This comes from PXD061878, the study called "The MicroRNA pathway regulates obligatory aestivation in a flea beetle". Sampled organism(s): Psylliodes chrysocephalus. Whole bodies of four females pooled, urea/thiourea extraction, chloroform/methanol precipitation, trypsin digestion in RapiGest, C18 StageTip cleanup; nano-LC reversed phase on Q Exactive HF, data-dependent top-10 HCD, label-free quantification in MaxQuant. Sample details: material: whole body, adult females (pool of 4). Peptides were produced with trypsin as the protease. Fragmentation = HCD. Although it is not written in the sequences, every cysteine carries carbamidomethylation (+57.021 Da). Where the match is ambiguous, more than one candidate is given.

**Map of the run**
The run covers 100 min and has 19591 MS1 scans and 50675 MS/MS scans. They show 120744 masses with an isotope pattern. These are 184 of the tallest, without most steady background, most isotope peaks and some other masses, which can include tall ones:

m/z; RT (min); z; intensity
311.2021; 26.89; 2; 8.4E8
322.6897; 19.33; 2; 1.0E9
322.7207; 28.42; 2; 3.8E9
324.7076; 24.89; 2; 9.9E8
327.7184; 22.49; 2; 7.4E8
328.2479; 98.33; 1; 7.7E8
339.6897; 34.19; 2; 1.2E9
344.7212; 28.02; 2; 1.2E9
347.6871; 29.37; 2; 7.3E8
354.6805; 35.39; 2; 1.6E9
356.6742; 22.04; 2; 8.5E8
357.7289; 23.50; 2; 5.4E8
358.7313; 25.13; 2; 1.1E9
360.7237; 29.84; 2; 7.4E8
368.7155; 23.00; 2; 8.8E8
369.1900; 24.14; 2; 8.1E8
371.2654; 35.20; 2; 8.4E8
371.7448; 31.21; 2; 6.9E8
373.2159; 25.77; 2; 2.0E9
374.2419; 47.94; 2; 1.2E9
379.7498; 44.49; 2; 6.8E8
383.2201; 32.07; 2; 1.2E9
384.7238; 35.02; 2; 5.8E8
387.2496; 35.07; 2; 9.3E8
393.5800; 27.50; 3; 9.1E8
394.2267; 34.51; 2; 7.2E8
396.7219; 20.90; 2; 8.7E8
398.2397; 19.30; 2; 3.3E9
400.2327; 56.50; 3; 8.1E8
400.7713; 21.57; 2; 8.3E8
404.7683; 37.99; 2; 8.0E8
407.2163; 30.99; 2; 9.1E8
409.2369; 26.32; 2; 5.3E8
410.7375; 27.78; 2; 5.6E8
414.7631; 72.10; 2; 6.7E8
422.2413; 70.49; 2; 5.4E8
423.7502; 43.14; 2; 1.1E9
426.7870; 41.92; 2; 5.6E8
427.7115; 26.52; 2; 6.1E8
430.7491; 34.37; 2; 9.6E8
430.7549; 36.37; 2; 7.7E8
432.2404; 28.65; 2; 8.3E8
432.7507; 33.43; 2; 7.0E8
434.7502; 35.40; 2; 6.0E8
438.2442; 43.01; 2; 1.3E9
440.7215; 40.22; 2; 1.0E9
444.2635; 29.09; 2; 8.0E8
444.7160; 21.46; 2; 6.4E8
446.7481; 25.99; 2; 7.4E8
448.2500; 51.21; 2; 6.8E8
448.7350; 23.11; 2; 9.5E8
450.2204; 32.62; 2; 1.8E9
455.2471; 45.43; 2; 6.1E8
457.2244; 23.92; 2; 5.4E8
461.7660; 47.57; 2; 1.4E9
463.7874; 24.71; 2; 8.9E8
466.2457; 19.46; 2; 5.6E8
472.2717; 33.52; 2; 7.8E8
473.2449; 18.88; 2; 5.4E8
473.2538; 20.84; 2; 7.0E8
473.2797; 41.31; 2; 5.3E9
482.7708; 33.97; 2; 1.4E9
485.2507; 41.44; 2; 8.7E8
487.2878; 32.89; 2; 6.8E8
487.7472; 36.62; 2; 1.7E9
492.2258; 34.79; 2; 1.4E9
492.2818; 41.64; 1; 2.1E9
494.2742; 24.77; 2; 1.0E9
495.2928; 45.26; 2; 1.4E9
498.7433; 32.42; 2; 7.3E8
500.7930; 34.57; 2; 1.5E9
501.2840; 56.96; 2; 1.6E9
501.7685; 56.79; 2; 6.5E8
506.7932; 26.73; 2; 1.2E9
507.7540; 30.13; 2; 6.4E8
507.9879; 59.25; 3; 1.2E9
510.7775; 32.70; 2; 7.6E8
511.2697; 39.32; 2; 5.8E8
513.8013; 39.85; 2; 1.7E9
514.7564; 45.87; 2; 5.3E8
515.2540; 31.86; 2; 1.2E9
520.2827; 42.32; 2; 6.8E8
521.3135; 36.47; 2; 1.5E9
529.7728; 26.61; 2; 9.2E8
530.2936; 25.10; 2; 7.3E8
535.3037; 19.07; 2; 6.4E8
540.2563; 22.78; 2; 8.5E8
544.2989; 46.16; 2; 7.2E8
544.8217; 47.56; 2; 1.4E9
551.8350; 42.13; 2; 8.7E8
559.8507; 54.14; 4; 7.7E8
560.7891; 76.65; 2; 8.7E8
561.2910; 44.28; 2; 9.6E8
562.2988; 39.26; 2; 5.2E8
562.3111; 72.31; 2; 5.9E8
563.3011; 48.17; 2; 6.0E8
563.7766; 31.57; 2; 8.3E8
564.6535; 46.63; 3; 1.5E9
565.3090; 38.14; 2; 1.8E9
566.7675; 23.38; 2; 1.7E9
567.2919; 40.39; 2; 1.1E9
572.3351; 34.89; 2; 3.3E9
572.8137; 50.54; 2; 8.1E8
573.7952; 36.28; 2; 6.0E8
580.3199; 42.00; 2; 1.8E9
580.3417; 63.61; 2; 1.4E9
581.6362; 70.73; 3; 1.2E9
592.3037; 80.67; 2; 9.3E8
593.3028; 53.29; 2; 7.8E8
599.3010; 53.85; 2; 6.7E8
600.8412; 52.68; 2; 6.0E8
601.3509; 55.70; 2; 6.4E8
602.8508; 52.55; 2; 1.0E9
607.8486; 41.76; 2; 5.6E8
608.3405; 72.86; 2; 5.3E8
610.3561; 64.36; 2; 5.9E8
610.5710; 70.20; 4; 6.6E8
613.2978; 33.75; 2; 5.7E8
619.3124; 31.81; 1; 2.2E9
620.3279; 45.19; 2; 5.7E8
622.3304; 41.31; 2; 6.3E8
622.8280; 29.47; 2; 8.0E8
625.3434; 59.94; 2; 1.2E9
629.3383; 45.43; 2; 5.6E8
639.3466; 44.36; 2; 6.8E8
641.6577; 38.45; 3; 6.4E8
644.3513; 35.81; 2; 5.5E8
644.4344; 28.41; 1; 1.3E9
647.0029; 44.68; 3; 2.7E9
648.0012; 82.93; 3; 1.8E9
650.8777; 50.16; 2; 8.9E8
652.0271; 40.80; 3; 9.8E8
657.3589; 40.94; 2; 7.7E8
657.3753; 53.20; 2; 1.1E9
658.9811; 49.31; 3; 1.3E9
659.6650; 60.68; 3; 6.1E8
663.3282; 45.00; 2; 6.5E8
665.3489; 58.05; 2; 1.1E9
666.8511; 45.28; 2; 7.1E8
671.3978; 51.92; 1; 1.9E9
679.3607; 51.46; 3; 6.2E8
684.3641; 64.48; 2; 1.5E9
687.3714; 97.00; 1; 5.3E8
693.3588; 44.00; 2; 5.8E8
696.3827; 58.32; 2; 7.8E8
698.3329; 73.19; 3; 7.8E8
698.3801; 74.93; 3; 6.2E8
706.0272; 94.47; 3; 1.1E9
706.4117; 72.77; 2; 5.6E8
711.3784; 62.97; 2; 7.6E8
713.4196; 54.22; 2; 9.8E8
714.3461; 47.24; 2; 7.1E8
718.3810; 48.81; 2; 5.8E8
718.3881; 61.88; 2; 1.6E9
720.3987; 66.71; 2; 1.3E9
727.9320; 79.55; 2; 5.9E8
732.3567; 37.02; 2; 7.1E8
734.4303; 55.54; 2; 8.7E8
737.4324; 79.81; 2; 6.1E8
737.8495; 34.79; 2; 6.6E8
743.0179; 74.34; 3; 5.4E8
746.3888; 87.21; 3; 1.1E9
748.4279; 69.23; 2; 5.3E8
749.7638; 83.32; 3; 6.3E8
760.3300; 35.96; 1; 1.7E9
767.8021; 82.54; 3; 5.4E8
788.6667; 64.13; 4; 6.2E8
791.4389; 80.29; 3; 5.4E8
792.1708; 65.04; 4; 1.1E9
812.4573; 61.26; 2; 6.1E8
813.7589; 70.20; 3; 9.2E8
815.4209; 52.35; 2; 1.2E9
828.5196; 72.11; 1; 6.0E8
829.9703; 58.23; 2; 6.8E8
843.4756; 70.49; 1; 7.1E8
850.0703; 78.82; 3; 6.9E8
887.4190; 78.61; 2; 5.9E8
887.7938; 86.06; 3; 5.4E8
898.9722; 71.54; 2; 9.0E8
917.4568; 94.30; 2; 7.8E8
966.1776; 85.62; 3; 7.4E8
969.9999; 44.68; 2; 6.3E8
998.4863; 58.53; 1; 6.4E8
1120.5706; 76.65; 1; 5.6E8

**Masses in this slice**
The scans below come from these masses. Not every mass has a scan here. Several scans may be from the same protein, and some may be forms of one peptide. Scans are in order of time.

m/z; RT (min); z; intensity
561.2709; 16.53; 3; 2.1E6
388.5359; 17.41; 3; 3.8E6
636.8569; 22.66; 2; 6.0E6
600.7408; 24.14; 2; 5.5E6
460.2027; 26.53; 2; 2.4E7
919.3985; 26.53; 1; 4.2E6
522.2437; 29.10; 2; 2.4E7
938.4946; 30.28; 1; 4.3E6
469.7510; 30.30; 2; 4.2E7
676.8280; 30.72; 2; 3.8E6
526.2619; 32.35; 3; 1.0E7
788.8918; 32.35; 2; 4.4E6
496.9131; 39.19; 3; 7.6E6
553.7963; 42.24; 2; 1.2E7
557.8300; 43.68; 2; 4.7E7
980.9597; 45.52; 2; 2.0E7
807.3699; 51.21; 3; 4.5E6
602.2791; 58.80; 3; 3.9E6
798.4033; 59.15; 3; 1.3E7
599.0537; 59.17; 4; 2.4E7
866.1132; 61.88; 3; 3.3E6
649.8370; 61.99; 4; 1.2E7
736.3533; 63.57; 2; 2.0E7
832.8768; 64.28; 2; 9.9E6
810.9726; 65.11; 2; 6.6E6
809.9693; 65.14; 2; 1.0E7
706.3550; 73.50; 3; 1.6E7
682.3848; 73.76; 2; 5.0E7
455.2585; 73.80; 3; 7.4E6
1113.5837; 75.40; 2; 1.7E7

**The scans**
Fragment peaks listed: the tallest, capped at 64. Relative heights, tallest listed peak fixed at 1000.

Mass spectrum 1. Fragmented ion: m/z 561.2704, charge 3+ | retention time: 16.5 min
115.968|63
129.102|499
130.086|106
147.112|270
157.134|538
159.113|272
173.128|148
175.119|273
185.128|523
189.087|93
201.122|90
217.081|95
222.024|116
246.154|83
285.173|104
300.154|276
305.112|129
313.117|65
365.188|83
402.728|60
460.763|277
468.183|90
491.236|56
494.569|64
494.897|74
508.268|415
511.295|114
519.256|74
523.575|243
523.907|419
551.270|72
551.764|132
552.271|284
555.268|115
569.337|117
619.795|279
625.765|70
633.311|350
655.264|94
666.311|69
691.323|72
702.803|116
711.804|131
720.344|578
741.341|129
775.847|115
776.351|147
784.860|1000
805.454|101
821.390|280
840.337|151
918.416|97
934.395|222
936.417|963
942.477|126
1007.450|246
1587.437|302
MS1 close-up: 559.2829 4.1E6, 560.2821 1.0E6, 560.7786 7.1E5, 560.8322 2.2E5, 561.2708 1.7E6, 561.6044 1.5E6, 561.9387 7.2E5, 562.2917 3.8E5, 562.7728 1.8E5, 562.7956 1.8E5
Fragment annotation:
| m/z | ion |
|---|---|
| 147.112 | y1 +K |
| 569.337 | y5 |
| 285.173 | y5++ |
| 365.188 | y6++ +C |
| 551.270 | y10++ |
| 619.795 | y11++ +H |
| 741.341 | y13++ +NE |
| 784.860 | y14++ +S |
| 523.575 | y14+++ |
| 201.122 | b2 +IS |
| 840.337 | b8 |
| 625.765 | b11++ +ICH |
| 711.804 | b13++ +AT |
| 129.102 | y1-H2O |
| 130.086 | y1-NH3 |
| 775.847 | y14-H2O++ |
| 776.351 | y14-NH3++ |
| 702.803 | b13-H2O++ |
| 173.128 | a2 |
| 555.268 | parent-H2O+++ |
| 468.183 | int SNEH |
| 523.907 | y14+++ 13C |
ID: ISNEHGSDICHATLK
Confidence in the match: firm
Lower-ranked matches: -
Protein: Obscurin (PSYICH_LOCUS8494, A0A9P0GAI6)

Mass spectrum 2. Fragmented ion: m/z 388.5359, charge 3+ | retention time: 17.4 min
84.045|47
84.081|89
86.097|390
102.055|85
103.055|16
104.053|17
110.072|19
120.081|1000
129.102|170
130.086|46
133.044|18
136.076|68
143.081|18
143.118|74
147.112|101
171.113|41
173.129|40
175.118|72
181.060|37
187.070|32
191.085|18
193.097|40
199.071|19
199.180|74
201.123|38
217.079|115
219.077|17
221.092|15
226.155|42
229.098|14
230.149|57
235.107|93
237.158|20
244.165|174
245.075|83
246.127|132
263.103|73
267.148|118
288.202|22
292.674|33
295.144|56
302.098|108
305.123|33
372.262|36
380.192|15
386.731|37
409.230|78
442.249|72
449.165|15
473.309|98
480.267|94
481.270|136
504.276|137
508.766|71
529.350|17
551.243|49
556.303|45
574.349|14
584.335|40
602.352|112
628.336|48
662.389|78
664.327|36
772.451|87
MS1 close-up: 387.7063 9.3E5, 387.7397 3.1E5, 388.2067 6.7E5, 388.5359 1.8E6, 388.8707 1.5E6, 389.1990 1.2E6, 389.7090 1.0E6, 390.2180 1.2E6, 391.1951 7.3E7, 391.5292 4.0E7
Fragment annotation:
| m/z | ion |
|---|---|
| 147.112 | y1 +K |
| 244.165 | y2 +P |
| 372.262 | y3 +K |
| 473.309 | y4 +T |
| 237.158 | y4++ |
| 602.352 | y5 +E |
| 772.451 | y7 +GL |
| 386.731 | y7++ |
| 508.766 | y9++ +DE |
| 263.103 | b2 +FD |
| 449.165 | b4 +EG |
| 129.102 | y1-H2O |
| 130.086 | y1-NH3 |
| 226.155 | y2-H2O |
| 584.335 | y5-H2O |
| 292.674 | y5-H2O++ |
| 442.249 | y8-H2O++ |
| 235.107 | a2 |
| 143.118 | int GL-CO |
| 171.113 | int GL |
| 187.070 | int EG |
| 230.149 | int TK |
| 245.075 | int DE |
| 302.098 | int DEG |
| 84.045 | imm(E-H2O) |
| 84.081 | imm(K-NH3) |
| 86.097 | imm(L/I) |
| 102.055 | imm(E) |
| 120.081 | imm(F) |
ID: FDEGLETKPK
Confidence in the match: firm
Lower-ranked matches: -
Protein: Obscurin (PSYICH_LOCUS8494, A0A9P0GAI6)

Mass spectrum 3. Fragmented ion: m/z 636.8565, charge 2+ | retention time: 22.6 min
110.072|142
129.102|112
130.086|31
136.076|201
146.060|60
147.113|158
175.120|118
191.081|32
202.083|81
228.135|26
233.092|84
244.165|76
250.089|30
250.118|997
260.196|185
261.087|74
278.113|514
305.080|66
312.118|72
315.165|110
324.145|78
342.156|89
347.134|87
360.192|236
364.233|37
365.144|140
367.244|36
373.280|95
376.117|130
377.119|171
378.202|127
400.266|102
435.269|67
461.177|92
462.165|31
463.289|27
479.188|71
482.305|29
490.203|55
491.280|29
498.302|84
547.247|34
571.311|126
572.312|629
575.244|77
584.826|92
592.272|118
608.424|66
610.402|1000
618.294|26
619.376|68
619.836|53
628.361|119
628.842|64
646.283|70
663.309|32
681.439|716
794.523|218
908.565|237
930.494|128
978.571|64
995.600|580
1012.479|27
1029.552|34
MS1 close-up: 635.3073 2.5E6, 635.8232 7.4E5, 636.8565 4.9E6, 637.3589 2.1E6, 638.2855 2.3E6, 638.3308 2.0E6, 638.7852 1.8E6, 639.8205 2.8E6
Fragment annotation:
| m/z | ion |
|---|---|
| 147.113 | y1 +K |
| 244.165 | y2 +P |
| 400.266 | y3 +R |
| 610.402 | y5 +PI |
| 681.439 | y6 +A |
| 794.523 | y7 +L |
| 908.565 | y8 +N |
| 995.600 | y9 +S |
| 498.302 | y9++ |
| 278.113 | b2 +NY |
| 365.144 | b3 +S |
| 479.188 | b4 +N |
| 592.272 | b5 +L |
| 663.309 | b6 +A |
| 1029.552 | b9 +PIR |
| 129.102 | y1-H2O |
| 130.086 | y1-NH3 |
| 978.571 | y9-NH3 |
| 261.087 | b2-NH3 |
| 347.134 | b3-H2O |
| 461.177 | b4-H2O |
| 462.165 | b4-NH3 |
| 575.244 | b5-NH3 |
| 646.283 | b6-NH3 |
| 250.118 | a2 |
| 202.083 | int SN |
| 228.135 | int NL |
| 315.165 | int SNL |
| 367.244 | int PIR |
| 136.076 | imm(Y) |
ID: NYSNLAPIRPK
Confidence in the match: firm
Lower-ranked matches: -
Protein: Obscurin (PSYICH_LOCUS8494, A0A9P0GAI6)

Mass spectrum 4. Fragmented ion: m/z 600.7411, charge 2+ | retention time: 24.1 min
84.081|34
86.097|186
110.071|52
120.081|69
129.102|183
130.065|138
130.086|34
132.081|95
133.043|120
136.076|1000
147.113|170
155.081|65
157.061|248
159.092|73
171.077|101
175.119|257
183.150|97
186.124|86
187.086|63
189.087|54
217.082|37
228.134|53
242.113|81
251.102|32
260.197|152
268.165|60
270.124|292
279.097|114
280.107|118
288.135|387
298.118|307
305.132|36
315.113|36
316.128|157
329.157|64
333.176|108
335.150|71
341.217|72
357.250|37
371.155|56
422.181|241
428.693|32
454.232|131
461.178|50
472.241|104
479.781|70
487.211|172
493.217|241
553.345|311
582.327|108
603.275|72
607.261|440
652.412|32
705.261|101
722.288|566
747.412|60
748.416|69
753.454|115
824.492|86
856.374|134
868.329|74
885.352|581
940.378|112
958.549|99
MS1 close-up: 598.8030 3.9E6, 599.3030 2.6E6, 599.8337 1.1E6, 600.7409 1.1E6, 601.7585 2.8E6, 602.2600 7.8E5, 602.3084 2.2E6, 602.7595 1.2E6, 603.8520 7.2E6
Fragment annotation:
| m/z | ion |
|---|---|
| 175.119 | y1 +R |
| 335.150 | y2 +C |
| 422.181 | y3 +S |
| 493.217 | y4 +A |
| 607.261 | y5 +N |
| 722.288 | y6 +D |
| 885.352 | y7 +Y |
| 316.128 | b2 +EW |
| 705.261 | y6-NH3 |
| 868.329 | y7-NH3 |
| 298.118 | b2-H2O |
| 461.178 | b3-H2O |
| 288.135 | a2 |
| 251.102 | int YD-CO |
| 279.097 | int YD |
| 133.043 | imm(C(cam)) |
| 136.076 | imm(Y) |
| 159.092 | imm(W) |
ID: EWYDNASCR
Confidence in the match: firm
Lower-ranked matches: -
Protein: Obscurin (PSYICH_LOCUS8494, A0A9P0GAI6)

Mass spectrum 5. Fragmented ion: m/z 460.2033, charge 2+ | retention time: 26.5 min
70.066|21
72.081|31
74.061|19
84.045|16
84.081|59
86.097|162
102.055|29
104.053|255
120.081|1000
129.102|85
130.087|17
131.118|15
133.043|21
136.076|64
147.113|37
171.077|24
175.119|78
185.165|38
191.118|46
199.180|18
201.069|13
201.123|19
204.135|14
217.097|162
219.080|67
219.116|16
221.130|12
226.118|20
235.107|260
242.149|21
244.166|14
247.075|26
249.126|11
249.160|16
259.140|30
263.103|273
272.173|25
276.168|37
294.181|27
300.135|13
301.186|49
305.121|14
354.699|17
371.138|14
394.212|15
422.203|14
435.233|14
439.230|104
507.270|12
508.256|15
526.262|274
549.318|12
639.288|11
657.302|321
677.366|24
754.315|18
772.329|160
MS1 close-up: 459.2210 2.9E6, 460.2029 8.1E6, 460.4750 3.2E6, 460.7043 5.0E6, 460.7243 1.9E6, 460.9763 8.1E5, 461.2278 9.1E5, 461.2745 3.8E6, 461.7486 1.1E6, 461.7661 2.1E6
Fragment annotation:
| m/z | ion |
|---|---|
| 175.119 | y1 +R |
| 276.168 | y2 +T |
| 439.230 | y3 +Y |
| 526.262 | y4 +S |
| 657.302 | y5 +M |
| 772.329 | y6 +D |
| 263.103 | b2 +FD |
| 259.140 | y2-NH3 |
| 422.203 | y3-NH3 |
| 508.256 | y4-H2O |
| 639.288 | y5-H2O |
| 754.315 | y6-H2O |
| 235.107 | a2 |
| 201.069 | int MS-H2O |
| 219.080 | int MS |
| 247.075 | int DM |
| 74.061 | imm(T) |
| 104.053 | imm(M) |
| 120.081 | imm(F) |
| 136.076 | imm(Y) |
ID: FDMSYTR
Confidence in the match: firm
Lower-ranked matches: -
Protein: Obscurin (PSYICH_LOCUS8494, A0A9P0GAI6)

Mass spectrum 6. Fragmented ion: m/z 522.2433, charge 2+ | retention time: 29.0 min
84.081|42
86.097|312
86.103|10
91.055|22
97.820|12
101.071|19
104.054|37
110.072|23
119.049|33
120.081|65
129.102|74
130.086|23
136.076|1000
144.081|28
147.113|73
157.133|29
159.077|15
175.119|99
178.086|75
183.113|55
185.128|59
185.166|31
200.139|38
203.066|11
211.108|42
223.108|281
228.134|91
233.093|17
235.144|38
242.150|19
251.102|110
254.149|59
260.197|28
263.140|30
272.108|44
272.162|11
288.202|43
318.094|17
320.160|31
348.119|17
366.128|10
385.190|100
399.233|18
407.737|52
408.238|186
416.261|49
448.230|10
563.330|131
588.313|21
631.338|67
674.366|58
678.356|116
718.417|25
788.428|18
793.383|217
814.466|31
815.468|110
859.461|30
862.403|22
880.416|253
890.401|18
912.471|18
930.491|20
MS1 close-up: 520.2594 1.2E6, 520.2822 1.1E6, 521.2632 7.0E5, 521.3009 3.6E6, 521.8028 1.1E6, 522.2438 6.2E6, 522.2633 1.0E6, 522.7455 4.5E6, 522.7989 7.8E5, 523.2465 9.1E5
Fragment annotation:
| m/z | ion |
|---|---|
| 175.119 | y1 +R |
| 288.202 | y2 +I |
| 416.261 | y3 +Q |
| 563.330 | y4 +F |
| 678.356 | y5 +D |
| 793.383 | y6 +D |
| 880.416 | y7 +S |
| 251.102 | b2 +YS |
| 366.128 | b3 +D |
| 399.233 | y3-NH3 |
| 862.403 | y7-H2O |
| 233.093 | b2-H2O |
| 348.119 | b3-H2O |
| 223.108 | a2 |
| 203.066 | int SD |
| 242.150 | int QI |
| 318.094 | int SDD |
| 86.097 | imm(L/I) |
| 101.071 | imm(Q) |
| 120.081 | imm(F) |
| 136.076 | imm(Y) |
ID: YSDDFQIR
Confidence in the match: firm
Lower-ranked matches: -
Protein: Obscurin (PSYICH_LOCUS8494, A0A9P0GAI6)

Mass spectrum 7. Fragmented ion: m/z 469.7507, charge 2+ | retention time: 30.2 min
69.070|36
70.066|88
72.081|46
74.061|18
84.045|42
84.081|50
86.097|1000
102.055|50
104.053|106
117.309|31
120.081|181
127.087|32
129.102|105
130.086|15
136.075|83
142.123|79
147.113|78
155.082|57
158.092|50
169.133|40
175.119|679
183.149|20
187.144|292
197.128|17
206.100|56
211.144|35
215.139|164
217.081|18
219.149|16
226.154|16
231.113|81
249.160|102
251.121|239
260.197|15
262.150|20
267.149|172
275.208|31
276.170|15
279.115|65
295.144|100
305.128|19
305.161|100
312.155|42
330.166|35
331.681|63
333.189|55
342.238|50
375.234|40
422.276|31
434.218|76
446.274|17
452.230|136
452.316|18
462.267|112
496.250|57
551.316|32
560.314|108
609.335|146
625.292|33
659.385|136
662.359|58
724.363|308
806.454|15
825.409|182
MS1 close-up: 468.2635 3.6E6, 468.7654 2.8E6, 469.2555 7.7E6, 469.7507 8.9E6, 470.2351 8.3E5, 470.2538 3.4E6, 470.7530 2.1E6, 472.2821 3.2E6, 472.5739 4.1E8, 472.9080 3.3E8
Fragment annotation:
| m/z | ion |
|---|---|
| 175.119 | y1 +R |
| 262.150 | y2 +S |
| 375.234 | y3 +L |
| 462.267 | y4 +S |
| 609.335 | y5 +F |
| 724.363 | y6 +D |
| 825.409 | y7 +T |
| 215.139 | b2 +IT |
| 330.166 | b3 +D |
| 158.092 | y1-NH3 |
| 197.128 | b2-H2O |
| 312.155 | b3-H2O |
| 187.144 | a2 |
| 217.081 | int TD |
| 74.061 | imm(T) |
| 86.097 | imm(L/I) |
| 120.081 | imm(F) |
ID: ITDFSLSR
Confidence in the match: firm
Lower-ranked matches: -
Protein: Obscurin (PSYICH_LOCUS8494, A0A9P0GAI6)

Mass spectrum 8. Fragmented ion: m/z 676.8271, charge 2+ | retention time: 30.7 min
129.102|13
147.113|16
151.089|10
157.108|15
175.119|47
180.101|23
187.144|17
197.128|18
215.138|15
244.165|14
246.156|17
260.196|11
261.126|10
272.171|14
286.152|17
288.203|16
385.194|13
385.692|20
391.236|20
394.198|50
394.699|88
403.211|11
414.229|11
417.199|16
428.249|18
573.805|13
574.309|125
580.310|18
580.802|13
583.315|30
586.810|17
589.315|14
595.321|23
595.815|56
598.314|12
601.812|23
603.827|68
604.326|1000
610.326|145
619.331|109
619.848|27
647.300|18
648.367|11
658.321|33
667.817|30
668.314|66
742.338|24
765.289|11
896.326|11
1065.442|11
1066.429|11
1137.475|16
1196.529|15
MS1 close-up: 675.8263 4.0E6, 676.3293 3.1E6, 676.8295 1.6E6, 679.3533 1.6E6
Fragment annotation:
| m/z | ion |
|---|---|
| 175.119 | y1 +R |
| 288.203 | y2 +L |
| 742.338 | y5 +YCM |
| 1196.529 | y9 |
| 1065.442 | b8 |
| 157.108 | y1-H2O |
| 667.817 | parent-H2O++ |
| 668.314 | parent-NH3++ |
ID: RPEIDYCMLR
Confidence in the match: good
Lower-ranked matches: -
Protein: Obscurin (PSYICH_LOCUS8494, A0A9P0GAI6)

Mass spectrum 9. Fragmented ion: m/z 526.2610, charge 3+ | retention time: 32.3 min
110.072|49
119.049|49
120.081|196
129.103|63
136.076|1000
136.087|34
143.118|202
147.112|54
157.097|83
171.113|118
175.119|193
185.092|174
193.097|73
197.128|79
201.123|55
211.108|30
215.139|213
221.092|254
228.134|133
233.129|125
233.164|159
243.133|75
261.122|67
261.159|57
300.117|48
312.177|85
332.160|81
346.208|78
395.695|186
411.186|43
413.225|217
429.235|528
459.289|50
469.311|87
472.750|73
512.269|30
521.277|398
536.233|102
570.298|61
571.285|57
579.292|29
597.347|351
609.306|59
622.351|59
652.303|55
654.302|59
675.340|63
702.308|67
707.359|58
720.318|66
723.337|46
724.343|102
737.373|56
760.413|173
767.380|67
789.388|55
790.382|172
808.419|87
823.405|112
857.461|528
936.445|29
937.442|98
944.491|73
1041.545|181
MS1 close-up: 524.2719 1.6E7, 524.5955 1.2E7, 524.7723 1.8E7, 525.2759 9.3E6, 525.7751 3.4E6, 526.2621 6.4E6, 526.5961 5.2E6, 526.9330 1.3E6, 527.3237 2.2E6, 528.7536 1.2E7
Fragment annotation:
| m/z | ion |
|---|---|
| 175.119 | y1 +R |
| 312.177 | y2 +H |
| 413.225 | y3 +T |
| 597.347 | y5 +AI |
| 760.413 | y6 +Y |
| 857.461 | y7 +P |
| 429.235 | y7++ |
| 944.491 | y8 +S |
| 472.750 | y8++ |
| 1041.545 | y9 +P |
| 521.277 | y9++ |
| 707.359 | y13++ |
| 221.092 | b2 +YG |
| 536.233 | b5 +ISD |
| 720.318 | b7 +PS |
| 512.269 | y9-H2O++ |
| 702.308 | b7-H2O |
| 193.097 | a2 |
| 143.118 | int GI-CO |
| 157.097 | int PS-CO |
| 171.113 | int GI |
| 185.092 | int PS |
| 197.128 | int IT-H2O |
| 201.123 | int IS |
| 215.139 | int IT |
| 233.129 | int PY-CO |
| 261.122 | int PY |
| 300.117 | int SDP |
| 332.160 | int PYA |
| 110.072 | imm(H) |
| 136.076 | imm(Y) |
ID: YGISDPSPYAITHR
Confidence in the match: firm
Lower-ranked matches: -
Protein: Obscurin (PSYICH_LOCUS8494, A0A9P0GAI6)

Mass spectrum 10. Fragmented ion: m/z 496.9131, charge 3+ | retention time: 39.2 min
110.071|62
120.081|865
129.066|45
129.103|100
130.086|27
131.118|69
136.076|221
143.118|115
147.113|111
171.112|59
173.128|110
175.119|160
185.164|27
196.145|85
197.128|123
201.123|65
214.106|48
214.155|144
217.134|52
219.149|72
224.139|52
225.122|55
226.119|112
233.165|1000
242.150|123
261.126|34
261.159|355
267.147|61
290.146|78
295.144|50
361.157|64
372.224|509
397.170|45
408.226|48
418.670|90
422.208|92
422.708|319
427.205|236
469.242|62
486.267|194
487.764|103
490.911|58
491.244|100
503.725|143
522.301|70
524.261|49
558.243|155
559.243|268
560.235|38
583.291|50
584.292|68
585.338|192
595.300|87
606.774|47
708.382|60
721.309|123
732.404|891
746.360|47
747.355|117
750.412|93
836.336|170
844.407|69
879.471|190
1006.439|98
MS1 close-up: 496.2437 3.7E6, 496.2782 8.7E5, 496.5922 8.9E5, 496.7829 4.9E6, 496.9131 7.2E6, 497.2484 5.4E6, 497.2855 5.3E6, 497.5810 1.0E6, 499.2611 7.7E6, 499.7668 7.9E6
Fragment annotation:
| m/z | ion |
|---|---|
| 175.119 | y1 +R |
| 290.146 | y2 +D |
| 427.205 | y3 +H |
| 214.106 | y3++ |
| 558.243 | y4 +M |
| 721.309 | y5 +Y |
| 361.157 | y5++ |
| 836.336 | y6 +D |
| 418.670 | y6++ |
| 1006.439 | y8 +GL |
| 503.725 | y8++ |
| 242.150 | b2 +QL |
| 559.243 | y9-NH3++ |
| 224.139 | b2-H2O |
| 225.122 | b2-NH3 |
| 522.301 | b5-H2O |
| 750.412 | b7-H2O |
| 214.155 | a2 |
| 490.911 | parent-H2O+++ |
| 110.071 | imm(H) |
| 136.076 | imm(Y) |
| 491.244 | parent-H2O+++ 13C |
ID: QLLQGLDYMHDR
Confidence in the match: firm
Lower-ranked matches: -
Protein: Obscurin (PSYICH_LOCUS8494, A0A9P0GAI6)

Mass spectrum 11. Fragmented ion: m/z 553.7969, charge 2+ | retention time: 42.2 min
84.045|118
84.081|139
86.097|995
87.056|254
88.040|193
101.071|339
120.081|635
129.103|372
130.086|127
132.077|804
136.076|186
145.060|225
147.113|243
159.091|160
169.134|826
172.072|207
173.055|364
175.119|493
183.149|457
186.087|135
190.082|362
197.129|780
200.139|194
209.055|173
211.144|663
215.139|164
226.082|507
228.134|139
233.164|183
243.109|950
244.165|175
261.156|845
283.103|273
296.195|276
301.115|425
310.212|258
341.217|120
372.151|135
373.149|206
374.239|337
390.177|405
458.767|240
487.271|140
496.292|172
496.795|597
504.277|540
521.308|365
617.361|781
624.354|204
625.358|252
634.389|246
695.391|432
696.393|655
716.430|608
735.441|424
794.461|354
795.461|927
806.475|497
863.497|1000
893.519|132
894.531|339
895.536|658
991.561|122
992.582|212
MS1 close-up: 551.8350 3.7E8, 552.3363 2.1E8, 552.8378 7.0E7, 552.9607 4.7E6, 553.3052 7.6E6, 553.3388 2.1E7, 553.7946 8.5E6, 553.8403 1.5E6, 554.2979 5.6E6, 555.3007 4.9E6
Fragment annotation:
| m/z | ion |
|---|---|
| 147.113 | y1 +K |
| 261.156 | y2 +N |
| 374.239 | y3 +I |
| 521.308 | y4 +F |
| 634.389 | y5 +L |
| 735.441 | y6 +T |
| 806.475 | y7 +A |
| 991.561 | y9 +GQ |
| 173.055 | b2 +N[Deamidated]G |
| 301.115 | b3 +Q |
| 372.151 | b4 +A |
| 129.103 | y1-H2O |
| 130.086 | y1-NH3 |
| 504.277 | y4-NH3 |
| 617.361 | y5-NH3 |
| 458.767 | y8-H2O++ |
| 487.271 | y9-H2O++ |
| 283.103 | b3-H2O |
| 88.040 | a1 |
| 145.060 | a2 |
| 84.045 | imm(Q-NH3) |
| 84.081 | imm(K-NH3) |
| 86.097 | imm(L/I) |
| 87.056 | imm(N) |
| 101.071 | imm(Q) |
| 120.081 | imm(F) |
ID: N[Deamidated]GQATLFINK
Confidence in the match: firm
Lower-ranked matches: -
Protein: Obscurin (PSYICH_LOCUS8494, A0A9P0GAI6)

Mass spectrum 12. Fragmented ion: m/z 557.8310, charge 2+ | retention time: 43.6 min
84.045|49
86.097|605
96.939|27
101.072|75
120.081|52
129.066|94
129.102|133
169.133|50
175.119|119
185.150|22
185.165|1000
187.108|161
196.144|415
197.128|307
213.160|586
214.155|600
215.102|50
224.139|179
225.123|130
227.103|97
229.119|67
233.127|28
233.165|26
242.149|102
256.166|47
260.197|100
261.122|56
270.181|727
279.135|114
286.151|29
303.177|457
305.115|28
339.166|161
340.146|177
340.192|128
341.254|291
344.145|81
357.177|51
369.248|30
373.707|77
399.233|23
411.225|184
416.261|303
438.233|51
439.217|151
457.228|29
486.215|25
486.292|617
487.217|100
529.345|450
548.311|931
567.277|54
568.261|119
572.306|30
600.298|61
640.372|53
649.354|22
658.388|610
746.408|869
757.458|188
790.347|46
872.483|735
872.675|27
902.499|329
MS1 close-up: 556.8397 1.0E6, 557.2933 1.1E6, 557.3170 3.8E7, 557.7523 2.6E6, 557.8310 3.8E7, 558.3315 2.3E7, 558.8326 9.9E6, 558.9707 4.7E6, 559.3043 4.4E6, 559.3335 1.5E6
Fragment annotation:
| m/z | ion |
|---|---|
| 260.197 | y2 +IK |
| 486.292 | y4 +PE |
| 649.354 | y5 +Y |
| 746.408 | y6 +P |
| 373.707 | y6++ |
| 902.499 | y8 +GV |
| 213.160 | b2 +IV |
| 270.181 | b3 +G |
| 369.248 | b4 +V |
| 129.102 | y1-H2O |
| 185.165 | a2 |
| 341.254 | a4 |
| 256.166 | int VGV |
| 487.217 | int PYPE |
| 600.298 | int PYPEI |
| 84.045 | imm(E-H2O) |
| 86.097 | imm(L/I) |
ID: IVGVPYPEIK
Confidence in the match: firm
Lower-ranked matches: -
Protein: Obscurin (PSYICH_LOCUS8494, A0A9P0GAI6)
Further peaks fit a co-eluting peptide: QIDVELIGAR/2 at m/z 557.32, with y1 175.119, b2 242.149, y3 303.177, b3 357.177, y4 416.261, y5 529.345, y6 658.388, y7 757.458, y8 872.483

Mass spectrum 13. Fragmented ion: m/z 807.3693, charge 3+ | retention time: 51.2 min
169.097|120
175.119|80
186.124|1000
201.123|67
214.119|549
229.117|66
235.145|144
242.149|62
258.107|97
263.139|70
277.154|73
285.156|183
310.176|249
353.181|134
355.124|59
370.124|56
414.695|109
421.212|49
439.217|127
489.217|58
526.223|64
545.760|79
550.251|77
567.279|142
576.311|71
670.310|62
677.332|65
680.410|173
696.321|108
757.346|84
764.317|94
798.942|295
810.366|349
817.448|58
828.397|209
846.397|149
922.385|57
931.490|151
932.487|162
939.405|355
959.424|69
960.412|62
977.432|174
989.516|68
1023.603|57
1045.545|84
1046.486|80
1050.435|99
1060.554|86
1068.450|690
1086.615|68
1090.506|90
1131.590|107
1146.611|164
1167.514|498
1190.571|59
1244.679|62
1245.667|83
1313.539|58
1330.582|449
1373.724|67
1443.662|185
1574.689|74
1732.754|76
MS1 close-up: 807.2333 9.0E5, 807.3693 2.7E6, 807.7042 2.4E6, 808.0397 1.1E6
Fragment annotation:
| m/z | ion |
|---|---|
| 310.176 | y2 +YK |
| 439.217 | y3 +E |
| 567.279 | y4 +Q |
| 696.321 | y5 +E |
| 810.366 | y6 +N |
| 939.405 | y7 +E |
| 1068.450 | y8 +E |
| 1167.514 | y9 +V |
| 1330.582 | y10 +Y |
| 1443.662 | y11 +L |
| 1574.689 | y12 +M |
| 1732.754 | y14 +SA |
| 214.119 | b2 +NV |
| 285.156 | b3 +A |
| 846.397 | b10 |
| 977.432 | b11 +M |
| 1090.506 | b12 +L |
| 421.212 | y3-H2O |
| 550.251 | y4-NH3 |
| 922.385 | y7-NH3 |
| 1050.435 | y8-H2O |
| 1313.539 | y10-NH3 |
| 670.310 | b8-H2O |
| 757.346 | b9-H2O |
| 959.424 | b11-H2O |
| 960.412 | b11-NH3 |
| 186.124 | a2 |
| 201.123 | int VE-CO |
| 229.117 | int VE |
| 235.145 | int YV-CO |
| 258.107 | int EQ |
| 263.139 | int YV |
| 277.154 | int LY |
ID: NVAGSTSASAMLYVEENEQEYK
Confidence in the match: firm
Lower-ranked matches: -
Protein: Obscurin (PSYICH_LOCUS8494, A0A9P0GAI6)

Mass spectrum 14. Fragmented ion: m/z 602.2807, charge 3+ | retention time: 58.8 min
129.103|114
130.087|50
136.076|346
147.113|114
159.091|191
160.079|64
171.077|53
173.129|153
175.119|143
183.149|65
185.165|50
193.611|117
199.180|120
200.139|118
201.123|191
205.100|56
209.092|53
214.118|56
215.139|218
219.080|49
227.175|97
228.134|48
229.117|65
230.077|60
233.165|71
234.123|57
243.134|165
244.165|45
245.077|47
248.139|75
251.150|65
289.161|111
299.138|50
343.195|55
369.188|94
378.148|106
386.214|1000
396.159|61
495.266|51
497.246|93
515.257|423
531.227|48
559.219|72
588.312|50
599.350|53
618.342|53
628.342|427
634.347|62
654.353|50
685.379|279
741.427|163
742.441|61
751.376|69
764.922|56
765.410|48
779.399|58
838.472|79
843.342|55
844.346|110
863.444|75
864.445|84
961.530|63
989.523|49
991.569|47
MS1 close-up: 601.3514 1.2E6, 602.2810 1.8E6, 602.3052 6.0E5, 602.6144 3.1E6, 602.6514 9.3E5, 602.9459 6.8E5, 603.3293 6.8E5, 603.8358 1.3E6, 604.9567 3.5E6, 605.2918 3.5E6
Fragment annotation:
| m/z | ion |
|---|---|
| 175.119 | y1 +R |
| 289.161 | y3 +GG |
| 386.214 | y4 +P |
| 193.611 | y4++ |
| 515.257 | y5 +E |
| 628.342 | y6 +I |
| 741.427 | y7 +L |
| 396.159 | b3 +MTY |
| 559.219 | b4 +Y |
| 369.188 | y4-NH3 |
| 497.246 | y5-H2O |
| 378.148 | b3-H2O |
| 205.100 | a2 |
| 531.227 | a4 |
| 199.180 | int LI-CO |
| 215.139 | int EL-CO |
| 227.175 | int LI |
| 230.077 | int ND |
| 243.134 | int EL |
| 245.077 | int DE |
| 136.076 | imm(Y) |
ID: MTYYFNDELIEPGGR
Confidence in the match: firm
Lower-ranked matches: -
Protein: Obscurin (PSYICH_LOCUS8494, A0A9P0GAI6)

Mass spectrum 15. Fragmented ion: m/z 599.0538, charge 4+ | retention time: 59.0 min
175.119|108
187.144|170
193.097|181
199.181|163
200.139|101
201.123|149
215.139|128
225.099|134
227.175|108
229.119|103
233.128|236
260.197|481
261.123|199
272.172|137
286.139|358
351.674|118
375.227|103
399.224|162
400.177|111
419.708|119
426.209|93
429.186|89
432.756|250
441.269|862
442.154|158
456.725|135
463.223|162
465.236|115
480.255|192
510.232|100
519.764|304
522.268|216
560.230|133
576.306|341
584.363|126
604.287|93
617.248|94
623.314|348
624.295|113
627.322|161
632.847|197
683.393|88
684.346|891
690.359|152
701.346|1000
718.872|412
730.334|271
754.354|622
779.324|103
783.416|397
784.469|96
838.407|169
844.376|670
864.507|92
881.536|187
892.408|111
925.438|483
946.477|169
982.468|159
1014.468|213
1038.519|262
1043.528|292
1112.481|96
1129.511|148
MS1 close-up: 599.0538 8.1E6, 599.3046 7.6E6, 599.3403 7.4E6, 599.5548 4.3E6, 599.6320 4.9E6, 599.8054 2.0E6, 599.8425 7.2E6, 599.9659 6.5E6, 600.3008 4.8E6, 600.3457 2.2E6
Fragment annotation:
| m/z | ion |
|---|---|
| 260.197 | y2 +LK |
| 375.227 | y3 +D |
| 604.287 | y6 +GGD |
| 701.346 | y7 +P |
| 838.407 | y8 +H |
| 419.708 | y8++ |
| 925.438 | y9 +S |
| 463.223 | y9++ |
| 1038.519 | y10 +I |
| 519.764 | y10++ |
| 576.306 | y11++ +L |
| 632.847 | y12++ +L |
| 690.359 | y13++ +D |
| 718.872 | y14++ +G |
| 429.186 | b4 |
| 560.230 | b5 +M |
| 617.248 | b6 +G |
| 730.334 | b7 +L |
| 844.376 | b8 +N |
| 1014.468 | b10 +LG |
| 1129.511 | b11 +D |
| 1112.481 | b11-NH3 |
| 193.097 | a2 |
| 199.181 | int LL-CO |
| 201.123 | int IS |
| 225.099 | int SH |
| 227.175 | int LL |
| 229.119 | int DL |
| 286.139 | int LGD |
| 399.224 | int LGDL |
| 442.154 | int PGGDD |
ID: GYAHMGLNLGDLLISHPGGDDLK
Confidence in the match: firm
Lower-ranked matches: -
Protein: Obscurin (PSYICH_LOCUS8494, A0A9P0GAI6)
Further peaks fit a co-eluting peptide: LHSGDLMPYVGFGTFR/3 at m/z 599.63, with y1 175.119, y4 480.255, b5 510.232, b6 623.314, y5 627.322, y6 684.346, b7 754.354, y7 783.416, y8 946.477, y9 1043.528

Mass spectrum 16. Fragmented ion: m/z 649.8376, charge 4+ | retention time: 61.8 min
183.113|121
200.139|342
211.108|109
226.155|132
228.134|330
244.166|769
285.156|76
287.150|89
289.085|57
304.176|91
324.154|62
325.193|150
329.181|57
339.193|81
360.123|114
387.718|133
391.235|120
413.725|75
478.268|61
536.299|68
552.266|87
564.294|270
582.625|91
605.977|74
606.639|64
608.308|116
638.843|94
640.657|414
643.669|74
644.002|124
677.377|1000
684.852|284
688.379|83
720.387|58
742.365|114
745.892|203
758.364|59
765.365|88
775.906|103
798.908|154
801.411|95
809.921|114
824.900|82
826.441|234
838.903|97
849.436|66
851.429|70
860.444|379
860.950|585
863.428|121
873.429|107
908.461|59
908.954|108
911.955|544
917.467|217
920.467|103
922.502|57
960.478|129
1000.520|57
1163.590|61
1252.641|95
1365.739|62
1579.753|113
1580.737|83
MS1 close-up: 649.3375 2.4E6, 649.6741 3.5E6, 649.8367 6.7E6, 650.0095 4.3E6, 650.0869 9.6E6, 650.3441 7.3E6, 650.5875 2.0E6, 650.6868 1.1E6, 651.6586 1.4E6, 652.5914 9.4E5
Fragment annotation:
| m/z | ion |
|---|---|
| 244.166 | y2 +PK |
| 391.235 | y3 +F |
| 684.852 | y11++ |
| 742.365 | y12++ +D |
| 798.908 | y13++ +I |
| 863.428 | y14++ +E |
| 911.955 | y15++ +P |
| 608.308 | y15+++ |
| 960.478 | y16++ +P |
| 640.657 | y16+++ |
| 304.176 | b2 +FR |
| 564.294 | b4 +PY |
| 677.377 | b5 +L |
| 339.193 | b5++ |
| 387.718 | b6++ +P |
| 1000.520 | b8 +PE |
| 226.155 | y2-H2O |
| 287.150 | b2-NH3 |
| 536.299 | a4 |
| 324.154 | int PPE |
| 552.266 | int PPEID |
ID: FRPYLPPEIDFRPETSPYFPK
Confidence in the match: firm
Lower-ranked matches: -
Protein: Obscurin (PSYICH_LOCUS8494, A0A9P0GAI6)
Further peaks fit a co-eluting peptide: LNTQDVLDKAEELSFPK/3 at m/z 649.68, with b2 228.134, b3 329.181, y4 478.268, y7 849.436, y10 1163.590

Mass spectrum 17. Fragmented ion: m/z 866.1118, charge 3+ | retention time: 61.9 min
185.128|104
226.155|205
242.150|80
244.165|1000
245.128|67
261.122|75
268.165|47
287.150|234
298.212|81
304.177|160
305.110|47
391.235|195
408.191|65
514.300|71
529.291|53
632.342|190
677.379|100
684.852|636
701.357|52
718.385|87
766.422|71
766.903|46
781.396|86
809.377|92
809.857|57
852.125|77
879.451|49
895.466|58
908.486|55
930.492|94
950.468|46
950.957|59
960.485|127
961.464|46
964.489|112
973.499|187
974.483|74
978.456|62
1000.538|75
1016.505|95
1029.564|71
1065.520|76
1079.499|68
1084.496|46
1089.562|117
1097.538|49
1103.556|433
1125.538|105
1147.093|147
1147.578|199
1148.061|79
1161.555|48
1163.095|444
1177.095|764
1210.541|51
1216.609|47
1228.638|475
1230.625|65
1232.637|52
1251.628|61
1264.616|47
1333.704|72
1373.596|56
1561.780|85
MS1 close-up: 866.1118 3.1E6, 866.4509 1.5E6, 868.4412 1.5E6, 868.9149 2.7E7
The same neutral mass as scan 16, at another charge and at about the same time. Shared peaks include scan 16's b2, b5, b8, y2, y3, y11++ and y16++.
Fragment annotation:
| m/z | ion |
|---|---|
| 244.165 | y2 +PK |
| 391.235 | y3 +F |
| 1065.520 | y9 |
| 684.852 | y11++ +FR |
| 960.485 | y16++ |
| 1147.093 | y19++ +PYL |
| 304.177 | b2 +FR |
| 677.379 | b5 +PYL |
| 1000.538 | b8 +PPE |
| 1228.638 | b10 +ID |
| 879.451 | b14++ |
| 973.499 | b16++ +TS |
| 1103.556 | b18++ +PY |
| 1177.095 | b19++ +F |
| 226.155 | y2-H2O |
| 950.468 | y8-H2O |
| 1089.562 | y18-H2O++ |
| 287.150 | b2-NH3 |
| 964.489 | b16-H2O++ |
| 1216.609 | b20-H2O++ |
| 245.128 | int FP |
| 261.122 | int PY |
| 408.191 | int PYF |
ID: FRPYLPPEIDFRPETSPYFPK
Confidence in the match: good
Lower-ranked matches: -
Protein: Obscurin (PSYICH_LOCUS8494, A0A9P0GAI6)

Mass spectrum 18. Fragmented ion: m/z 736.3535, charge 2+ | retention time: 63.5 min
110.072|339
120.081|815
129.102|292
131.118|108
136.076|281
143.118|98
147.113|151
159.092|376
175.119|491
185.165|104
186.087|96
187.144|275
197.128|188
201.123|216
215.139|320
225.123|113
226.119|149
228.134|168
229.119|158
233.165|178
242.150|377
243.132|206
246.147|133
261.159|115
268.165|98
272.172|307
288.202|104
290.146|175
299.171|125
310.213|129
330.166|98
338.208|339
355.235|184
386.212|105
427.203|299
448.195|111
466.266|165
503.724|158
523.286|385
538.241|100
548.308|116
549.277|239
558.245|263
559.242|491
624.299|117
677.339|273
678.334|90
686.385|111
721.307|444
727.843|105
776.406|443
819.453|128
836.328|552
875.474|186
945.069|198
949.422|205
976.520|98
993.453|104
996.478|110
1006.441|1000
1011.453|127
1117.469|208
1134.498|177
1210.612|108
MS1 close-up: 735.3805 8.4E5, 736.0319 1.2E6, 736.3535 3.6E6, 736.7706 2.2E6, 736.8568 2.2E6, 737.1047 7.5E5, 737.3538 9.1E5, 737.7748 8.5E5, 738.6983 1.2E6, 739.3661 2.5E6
Against scan 10, this peptide measures about 17.03 Da lighter. The peaks in common include scan 10's y1, y2, y3, y4, y5, y6, y8 and y8++. Shifted by that mass: that scan's b2 to 225.123.
Fragment annotation:
| m/z | ion |
|---|---|
| 175.119 | y1 +R |
| 290.146 | y2 +D |
| 427.203 | y3 +H |
| 558.245 | y4 +M |
| 721.307 | y5 +Y |
| 836.328 | y6 +D |
| 949.422 | y7 +L |
| 1006.441 | y8 +G |
| 503.724 | y8++ |
| 1134.498 | y9 +Q |
| 624.299 | y10++ +L |
| 225.123 | b2 +[Gln->pyro-Glu]-QL |
| 338.208 | b3 +L |
| 466.266 | b4 +Q |
| 523.286 | b5 +G |
| 1117.469 | y9-NH3 |
| 559.242 | y9-NH3++ |
| 197.128 | a2 |
| 310.213 | a3 |
| 727.843 | parent-NH3++ |
| 186.087 | int QG |
| 201.123 | int LD-CO |
| 229.119 | int LD |
| 242.150 | int LQ |
| 299.171 | int LQG |
| 355.235 | int LLQ |
| 110.072 | imm(H) |
| 136.076 | imm(Y) |
ID: [Gln->pyro-Glu]-QLLQGLDYMHDR
Confidence in the match: firm
Lower-ranked matches: -
Protein: Obscurin (PSYICH_LOCUS8494, A0A9P0GAI6)

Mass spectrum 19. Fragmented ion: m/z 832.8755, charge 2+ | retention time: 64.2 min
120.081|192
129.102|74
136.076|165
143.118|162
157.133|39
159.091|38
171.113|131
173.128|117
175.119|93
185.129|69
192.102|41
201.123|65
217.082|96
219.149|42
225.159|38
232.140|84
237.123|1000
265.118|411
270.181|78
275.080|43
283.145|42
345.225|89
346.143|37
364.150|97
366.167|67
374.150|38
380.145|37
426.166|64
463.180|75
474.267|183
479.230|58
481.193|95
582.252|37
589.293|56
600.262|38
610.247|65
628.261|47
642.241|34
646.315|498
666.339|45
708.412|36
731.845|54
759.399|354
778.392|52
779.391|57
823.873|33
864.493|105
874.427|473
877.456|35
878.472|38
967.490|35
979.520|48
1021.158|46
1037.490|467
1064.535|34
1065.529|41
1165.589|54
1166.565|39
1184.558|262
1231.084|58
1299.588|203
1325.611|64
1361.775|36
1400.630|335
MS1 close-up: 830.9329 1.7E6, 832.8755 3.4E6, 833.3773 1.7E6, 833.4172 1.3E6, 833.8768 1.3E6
Fragment annotation:
| m/z | ion |
|---|---|
| 175.119 | y1 +R |
| 232.140 | y2 +G |
| 345.225 | y3 +L |
| 474.267 | y4 +E |
| 589.293 | y5 +D |
| 646.315 | y6 +G |
| 759.399 | y7 +I |
| 874.427 | y8 +D |
| 1037.490 | y9 +Y |
| 1184.558 | y10 +F |
| 1299.588 | y11 +D |
| 1400.630 | y12 +T |
| 265.118 | b2 +TY |
| 366.167 | b3 +T |
| 481.193 | b4 +D |
| 628.261 | b5 +F |
| 463.180 | b4-H2O |
| 610.247 | b5-H2O |
| 237.123 | a2 |
| 600.262 | a5 |
| 823.873 | parent-H2O++ |
| 143.118 | int IG-CO |
| 171.113 | int IG |
| 217.082 | int TD |
| 346.143 | int TDF-H2O |
| 364.150 | int TDF |
| 380.145 | int YTD |
| 426.166 | int DFY |
| 120.081 | imm(F) |
| 136.076 | imm(Y) |
ID: TYTDFYDIGDELGR
Confidence in the match: firm
Lower-ranked matches: -
Protein: Obscurin (PSYICH_LOCUS8494, A0A9P0GAI6)

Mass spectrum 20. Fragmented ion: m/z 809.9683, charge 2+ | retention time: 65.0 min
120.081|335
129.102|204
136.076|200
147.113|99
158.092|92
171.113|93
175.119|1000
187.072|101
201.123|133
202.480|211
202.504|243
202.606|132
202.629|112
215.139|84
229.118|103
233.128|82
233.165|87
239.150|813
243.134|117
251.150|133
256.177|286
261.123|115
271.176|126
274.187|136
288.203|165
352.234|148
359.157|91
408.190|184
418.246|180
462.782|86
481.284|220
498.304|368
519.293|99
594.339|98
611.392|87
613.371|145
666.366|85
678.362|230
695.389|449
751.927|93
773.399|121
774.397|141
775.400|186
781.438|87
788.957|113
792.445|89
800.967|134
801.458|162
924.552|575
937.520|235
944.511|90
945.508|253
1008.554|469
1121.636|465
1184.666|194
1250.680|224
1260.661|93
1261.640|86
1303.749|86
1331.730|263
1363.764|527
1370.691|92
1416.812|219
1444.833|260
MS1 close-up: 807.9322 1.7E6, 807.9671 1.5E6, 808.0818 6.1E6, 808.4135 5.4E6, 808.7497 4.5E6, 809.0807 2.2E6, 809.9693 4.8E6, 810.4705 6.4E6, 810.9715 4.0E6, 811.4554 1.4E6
Fragment annotation:
| m/z | ion |
|---|---|
| 175.119 | y1 +R |
| 288.203 | y2 +I |
| 695.389 | y5 +PYF |
| 937.520 | y7 +EI |
| 1008.554 | y8 +A |
| 1121.636 | y9 +I |
| 1250.680 | y10 +E |
| 1363.764 | y11 +L |
| 256.177 | b2 +VR |
| 498.304 | b4 +LE |
| 611.392 | b5 +I |
| 924.552 | b8 +AEI |
| 462.782 | b8++ |
| 1184.666 | b10 +PY |
| 1331.730 | b11 +F |
| 666.366 | b11++ |
| 1444.833 | b12 +I |
| 158.092 | y1-NH3 |
| 271.176 | y2-NH3 |
| 418.246 | y3-NH3 |
| 678.362 | y5-NH3 |
| 751.927 | y12-NH3++ |
| 239.150 | b2-NH3 |
| 352.234 | b3-NH3 |
| 1303.749 | a11 |
| 800.967 | parent-H2O++ |
| 801.458 | parent-NH3++ |
| 215.139 | int LE-CO |
| 233.128 | int PY-CO |
| 243.134 | int LE |
| 261.123 | int PY |
| 408.190 | int PYF |
| 120.081 | imm(F) |
| 136.076 | imm(Y) |
ID: VRLEIAEIPYFIR
Confidence in the match: firm
Lower-ranked matches: -
Protein: Obscurin (PSYICH_LOCUS8494, A0A9P0GAI6)

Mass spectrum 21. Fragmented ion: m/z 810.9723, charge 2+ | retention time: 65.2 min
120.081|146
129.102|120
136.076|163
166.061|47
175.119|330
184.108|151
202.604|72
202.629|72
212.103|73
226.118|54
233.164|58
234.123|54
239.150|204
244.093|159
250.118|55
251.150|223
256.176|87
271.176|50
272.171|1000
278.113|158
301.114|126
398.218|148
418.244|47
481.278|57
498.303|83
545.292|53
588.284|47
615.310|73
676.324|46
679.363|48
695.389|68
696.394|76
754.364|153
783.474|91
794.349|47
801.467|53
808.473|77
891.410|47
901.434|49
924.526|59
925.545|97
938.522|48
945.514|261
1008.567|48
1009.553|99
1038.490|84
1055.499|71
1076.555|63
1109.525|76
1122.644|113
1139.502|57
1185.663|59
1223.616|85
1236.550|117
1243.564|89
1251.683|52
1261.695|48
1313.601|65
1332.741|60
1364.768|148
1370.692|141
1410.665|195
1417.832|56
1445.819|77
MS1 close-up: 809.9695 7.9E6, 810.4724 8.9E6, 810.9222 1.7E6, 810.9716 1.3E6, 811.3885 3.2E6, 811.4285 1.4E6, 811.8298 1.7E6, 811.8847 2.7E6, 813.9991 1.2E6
Fragment annotation:
| m/z | ion |
|---|---|
| 175.119 | y1 +R |
| 695.389 | y5 |
| 808.473 | y6 +I |
| 256.176 | b2 +VR |
| 498.303 | b4 +LE |
| 271.176 | y2-NH3 |
| 418.244 | y3-NH3 |
| 239.150 | b2-NH3 |
| 481.278 | b4-NH3 |
| 120.081 | imm(F) |
| 136.076 | imm(Y) |
| 696.394 | y5 13C |
ID: VRLEIAEIPYFIR isolated at M+2
Confidence in the match: firm
Lower-ranked matches: -
Protein: Obscurin (PSYICH_LOCUS8494, A0A9P0GAI6)

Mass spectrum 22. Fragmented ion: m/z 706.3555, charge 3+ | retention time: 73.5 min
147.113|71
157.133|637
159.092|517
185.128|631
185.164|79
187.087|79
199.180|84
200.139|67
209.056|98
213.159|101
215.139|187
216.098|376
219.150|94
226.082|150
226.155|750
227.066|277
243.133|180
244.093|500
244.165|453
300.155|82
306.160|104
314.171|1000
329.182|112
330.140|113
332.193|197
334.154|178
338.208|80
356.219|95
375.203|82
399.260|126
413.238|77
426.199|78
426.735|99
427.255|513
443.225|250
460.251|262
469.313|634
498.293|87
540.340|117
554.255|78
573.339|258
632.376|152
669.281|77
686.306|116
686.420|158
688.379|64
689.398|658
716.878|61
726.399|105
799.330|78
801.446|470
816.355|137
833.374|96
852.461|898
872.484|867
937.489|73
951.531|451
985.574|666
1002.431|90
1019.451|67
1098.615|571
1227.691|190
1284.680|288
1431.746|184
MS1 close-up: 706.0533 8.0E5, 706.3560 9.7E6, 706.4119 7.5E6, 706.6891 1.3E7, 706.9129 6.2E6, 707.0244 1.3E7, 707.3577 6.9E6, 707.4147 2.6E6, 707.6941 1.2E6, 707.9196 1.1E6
Fragment annotation:
| m/z | ion |
|---|---|
| 147.113 | y1 +K |
| 244.165 | y2 +P |
| 469.313 | y4 +PK |
| 632.376 | y5 +Y |
| 689.398 | y6 +G |
| 852.461 | y7 +Y |
| 426.735 | y7++ |
| 951.531 | y8 +V |
| 1284.680 | y10 +WF |
| 1431.746 | y11 +F |
| 937.489 | y15++ |
| 244.093 | b2 +DQ |
| 686.306 | b6 |
| 833.374 | b7 +F |
| 1019.451 | b8 +W |
| 226.155 | y2-H2O |
| 226.082 | b2-H2O |
| 227.066 | b2-NH3 |
| 669.281 | b6-NH3 |
| 816.355 | b7-NH3 |
| 1002.431 | b8-NH3 |
| 216.098 | a2 |
| 330.140 | a3 |
| 306.160 | int FW-CO |
| 329.182 | int TNL |
| 334.154 | int FW |
| 375.203 | int NLF |
| 443.225 | int NTNL |
| 159.092 | imm(W) |
ID: DQNTNLFWFVYGYPKPK
Confidence in the match: firm
Lower-ranked matches: -
Protein: Obscurin (PSYICH_LOCUS8494, A0A9P0GAI6)
Further peaks fit a co-eluting peptide: AIEILADIIQNAK/2 at m/z 706.41, with b2 185.128, b3 314.171, y3 332.193, b4 427.255, y4 460.251, b5 540.340, y5 573.339, y6 686.420, b7 726.399, y7 801.446, y8 872.484, y9 985.574, y11 1227.691

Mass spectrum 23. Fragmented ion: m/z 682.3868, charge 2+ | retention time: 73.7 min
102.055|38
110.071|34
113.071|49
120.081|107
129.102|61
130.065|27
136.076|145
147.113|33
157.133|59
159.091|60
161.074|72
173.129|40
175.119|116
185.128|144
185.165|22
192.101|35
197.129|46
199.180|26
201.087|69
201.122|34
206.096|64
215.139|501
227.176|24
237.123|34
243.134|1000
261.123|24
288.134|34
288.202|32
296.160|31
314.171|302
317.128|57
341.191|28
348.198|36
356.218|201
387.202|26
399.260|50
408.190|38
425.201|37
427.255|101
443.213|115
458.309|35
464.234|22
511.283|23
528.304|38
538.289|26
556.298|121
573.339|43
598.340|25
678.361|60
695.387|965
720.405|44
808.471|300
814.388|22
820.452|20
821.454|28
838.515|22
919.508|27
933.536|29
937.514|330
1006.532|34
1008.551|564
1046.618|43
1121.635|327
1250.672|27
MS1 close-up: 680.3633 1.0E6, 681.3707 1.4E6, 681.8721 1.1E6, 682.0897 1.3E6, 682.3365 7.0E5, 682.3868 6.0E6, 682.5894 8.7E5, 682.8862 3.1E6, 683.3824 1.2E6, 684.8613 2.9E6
Relative to scan 20, the neutral mass is about 255.16 Da lighter. Recurring here: scan 20's y1, y2, y5, y7, y8, y9 and y10. Moved by the same mass: scan 20's b4 to 243.134 (b2 here).
Fragment annotation:
| m/z | ion |
|---|---|
| 175.119 | y1 +R |
| 288.202 | y2 +I |
| 598.340 | y4 +YF |
| 695.387 | y5 +P |
| 348.198 | y5++ |
| 808.471 | y6 +I |
| 937.514 | y7 +E |
| 1008.551 | y8 +A |
| 1121.635 | y9 +I |
| 1250.672 | y10 +E |
| 243.134 | b2 +LE |
| 356.218 | b3 +I |
| 427.255 | b4 +A |
| 556.298 | b5 +E |
| 678.361 | y5-NH3 |
| 919.508 | y7-H2O |
| 538.289 | b5-H2O |
| 215.139 | a2 |
| 399.260 | a4 |
| 528.304 | a5 |
| 157.133 | int IA-CO |
| 185.128 | int IA |
| 201.087 | int AE |
| 261.123 | int PY |
| 296.160 | int EIA-H2O |
| 314.171 | int EIA |
| 408.190 | int PYF |
| 443.213 | int EIAE |
| 102.055 | imm(E) |
| 120.081 | imm(F) |
| 136.076 | imm(Y) |
ID: LEIAEIPYFIR
Confidence in the match: firm
Lower-ranked matches: -
Protein: Obscurin (PSYICH_LOCUS8494, A0A9P0GAI6)

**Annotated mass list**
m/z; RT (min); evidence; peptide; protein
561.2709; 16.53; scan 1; ISNEHGSDICHATLK; Obscurin (A0A9P0GAI6)
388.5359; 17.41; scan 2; FDEGLETKPK; Obscurin (A0A9P0GAI6)
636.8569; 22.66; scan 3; NYSNLAPIRPK; Obscurin (A0A9P0GAI6)
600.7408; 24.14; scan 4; EWYDNASCR; Obscurin (A0A9P0GAI6)
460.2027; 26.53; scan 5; FDMSYTR; Obscurin (A0A9P0GAI6)
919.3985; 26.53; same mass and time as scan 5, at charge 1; FDMSYTR; Obscurin (A0A9P0GAI6)
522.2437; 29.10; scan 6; YSDDFQIR; Obscurin (A0A9P0GAI6)
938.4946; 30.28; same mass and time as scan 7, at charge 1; ITDFSLSR; Obscurin (A0A9P0GAI6)
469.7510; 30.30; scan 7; ITDFSLSR; Obscurin (A0A9P0GAI6)
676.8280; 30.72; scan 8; RPEIDYCMLR; Obscurin (A0A9P0GAI6)
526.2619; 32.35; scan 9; YGISDPSPYAITHR; Obscurin (A0A9P0GAI6)
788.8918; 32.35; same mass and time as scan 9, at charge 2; YGISDPSPYAITHR; Obscurin (A0A9P0GAI6)
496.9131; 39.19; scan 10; QLLQGLDYMHDR; Obscurin (A0A9P0GAI6)
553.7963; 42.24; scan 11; N[Deamidated]GQATLFINK; Obscurin (A0A9P0GAI6)
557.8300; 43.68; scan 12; IVGVPYPEIK; Obscurin (A0A9P0GAI6)
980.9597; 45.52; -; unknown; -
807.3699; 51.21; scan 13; NVAGSTSASAMLYVEENEQEYK; Obscurin (A0A9P0GAI6)
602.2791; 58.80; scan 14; MTYYFNDELIEPGGR; Obscurin (A0A9P0GAI6)
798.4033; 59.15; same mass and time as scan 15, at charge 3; GYAHMGLNLGDLLISHPGGDDLK; Obscurin (A0A9P0GAI6)
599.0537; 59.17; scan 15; GYAHMGLNLGDLLISHPGGDDLK; Obscurin (A0A9P0GAI6)
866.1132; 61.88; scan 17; FRPYLPPEIDFRPETSPYFPK; Obscurin (A0A9P0GAI6)
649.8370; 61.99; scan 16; FRPYLPPEIDFRPETSPYFPK; Obscurin (A0A9P0GAI6)
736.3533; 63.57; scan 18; [Gln->pyro-Glu]-QLLQGLDYMHDR; Obscurin (A0A9P0GAI6)
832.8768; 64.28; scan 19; TYTDFYDIGDELGR; Obscurin (A0A9P0GAI6)
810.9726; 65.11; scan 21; VRLEIAEIPYFIR isolated at M+2; Obscurin (A0A9P0GAI6)
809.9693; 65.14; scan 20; VRLEIAEIPYFIR; Obscurin (A0A9P0GAI6)
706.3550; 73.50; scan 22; DQNTNLFWFVYGYPKPK; Obscurin (A0A9P0GAI6)
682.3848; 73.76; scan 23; LEIAEIPYFIR; Obscurin (A0A9P0GAI6)
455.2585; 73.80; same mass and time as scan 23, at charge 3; LEIAEIPYFIR; Obscurin (A0A9P0GAI6)
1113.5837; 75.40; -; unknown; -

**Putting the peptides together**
- Scans 1, 2, 3, 4, 5, 6, 7, 8, 9, 10, 11, 12, 13, 14, 15, 16, 17, 18, 19, 20, 21, 22 and 23: 20 peptides of Obscurin (PSYICH_LOCUS8494, A0A9P0GAI6). These scans cover residues 2652-2676, 2775-2788, 2798-2818, 2849-2897, 2921-2943, 2952-2961, 3006-3027, 3030-3040, 3043-3056, 3151-3193, 3309-3316 and 3329-3337 of its 4074 residues.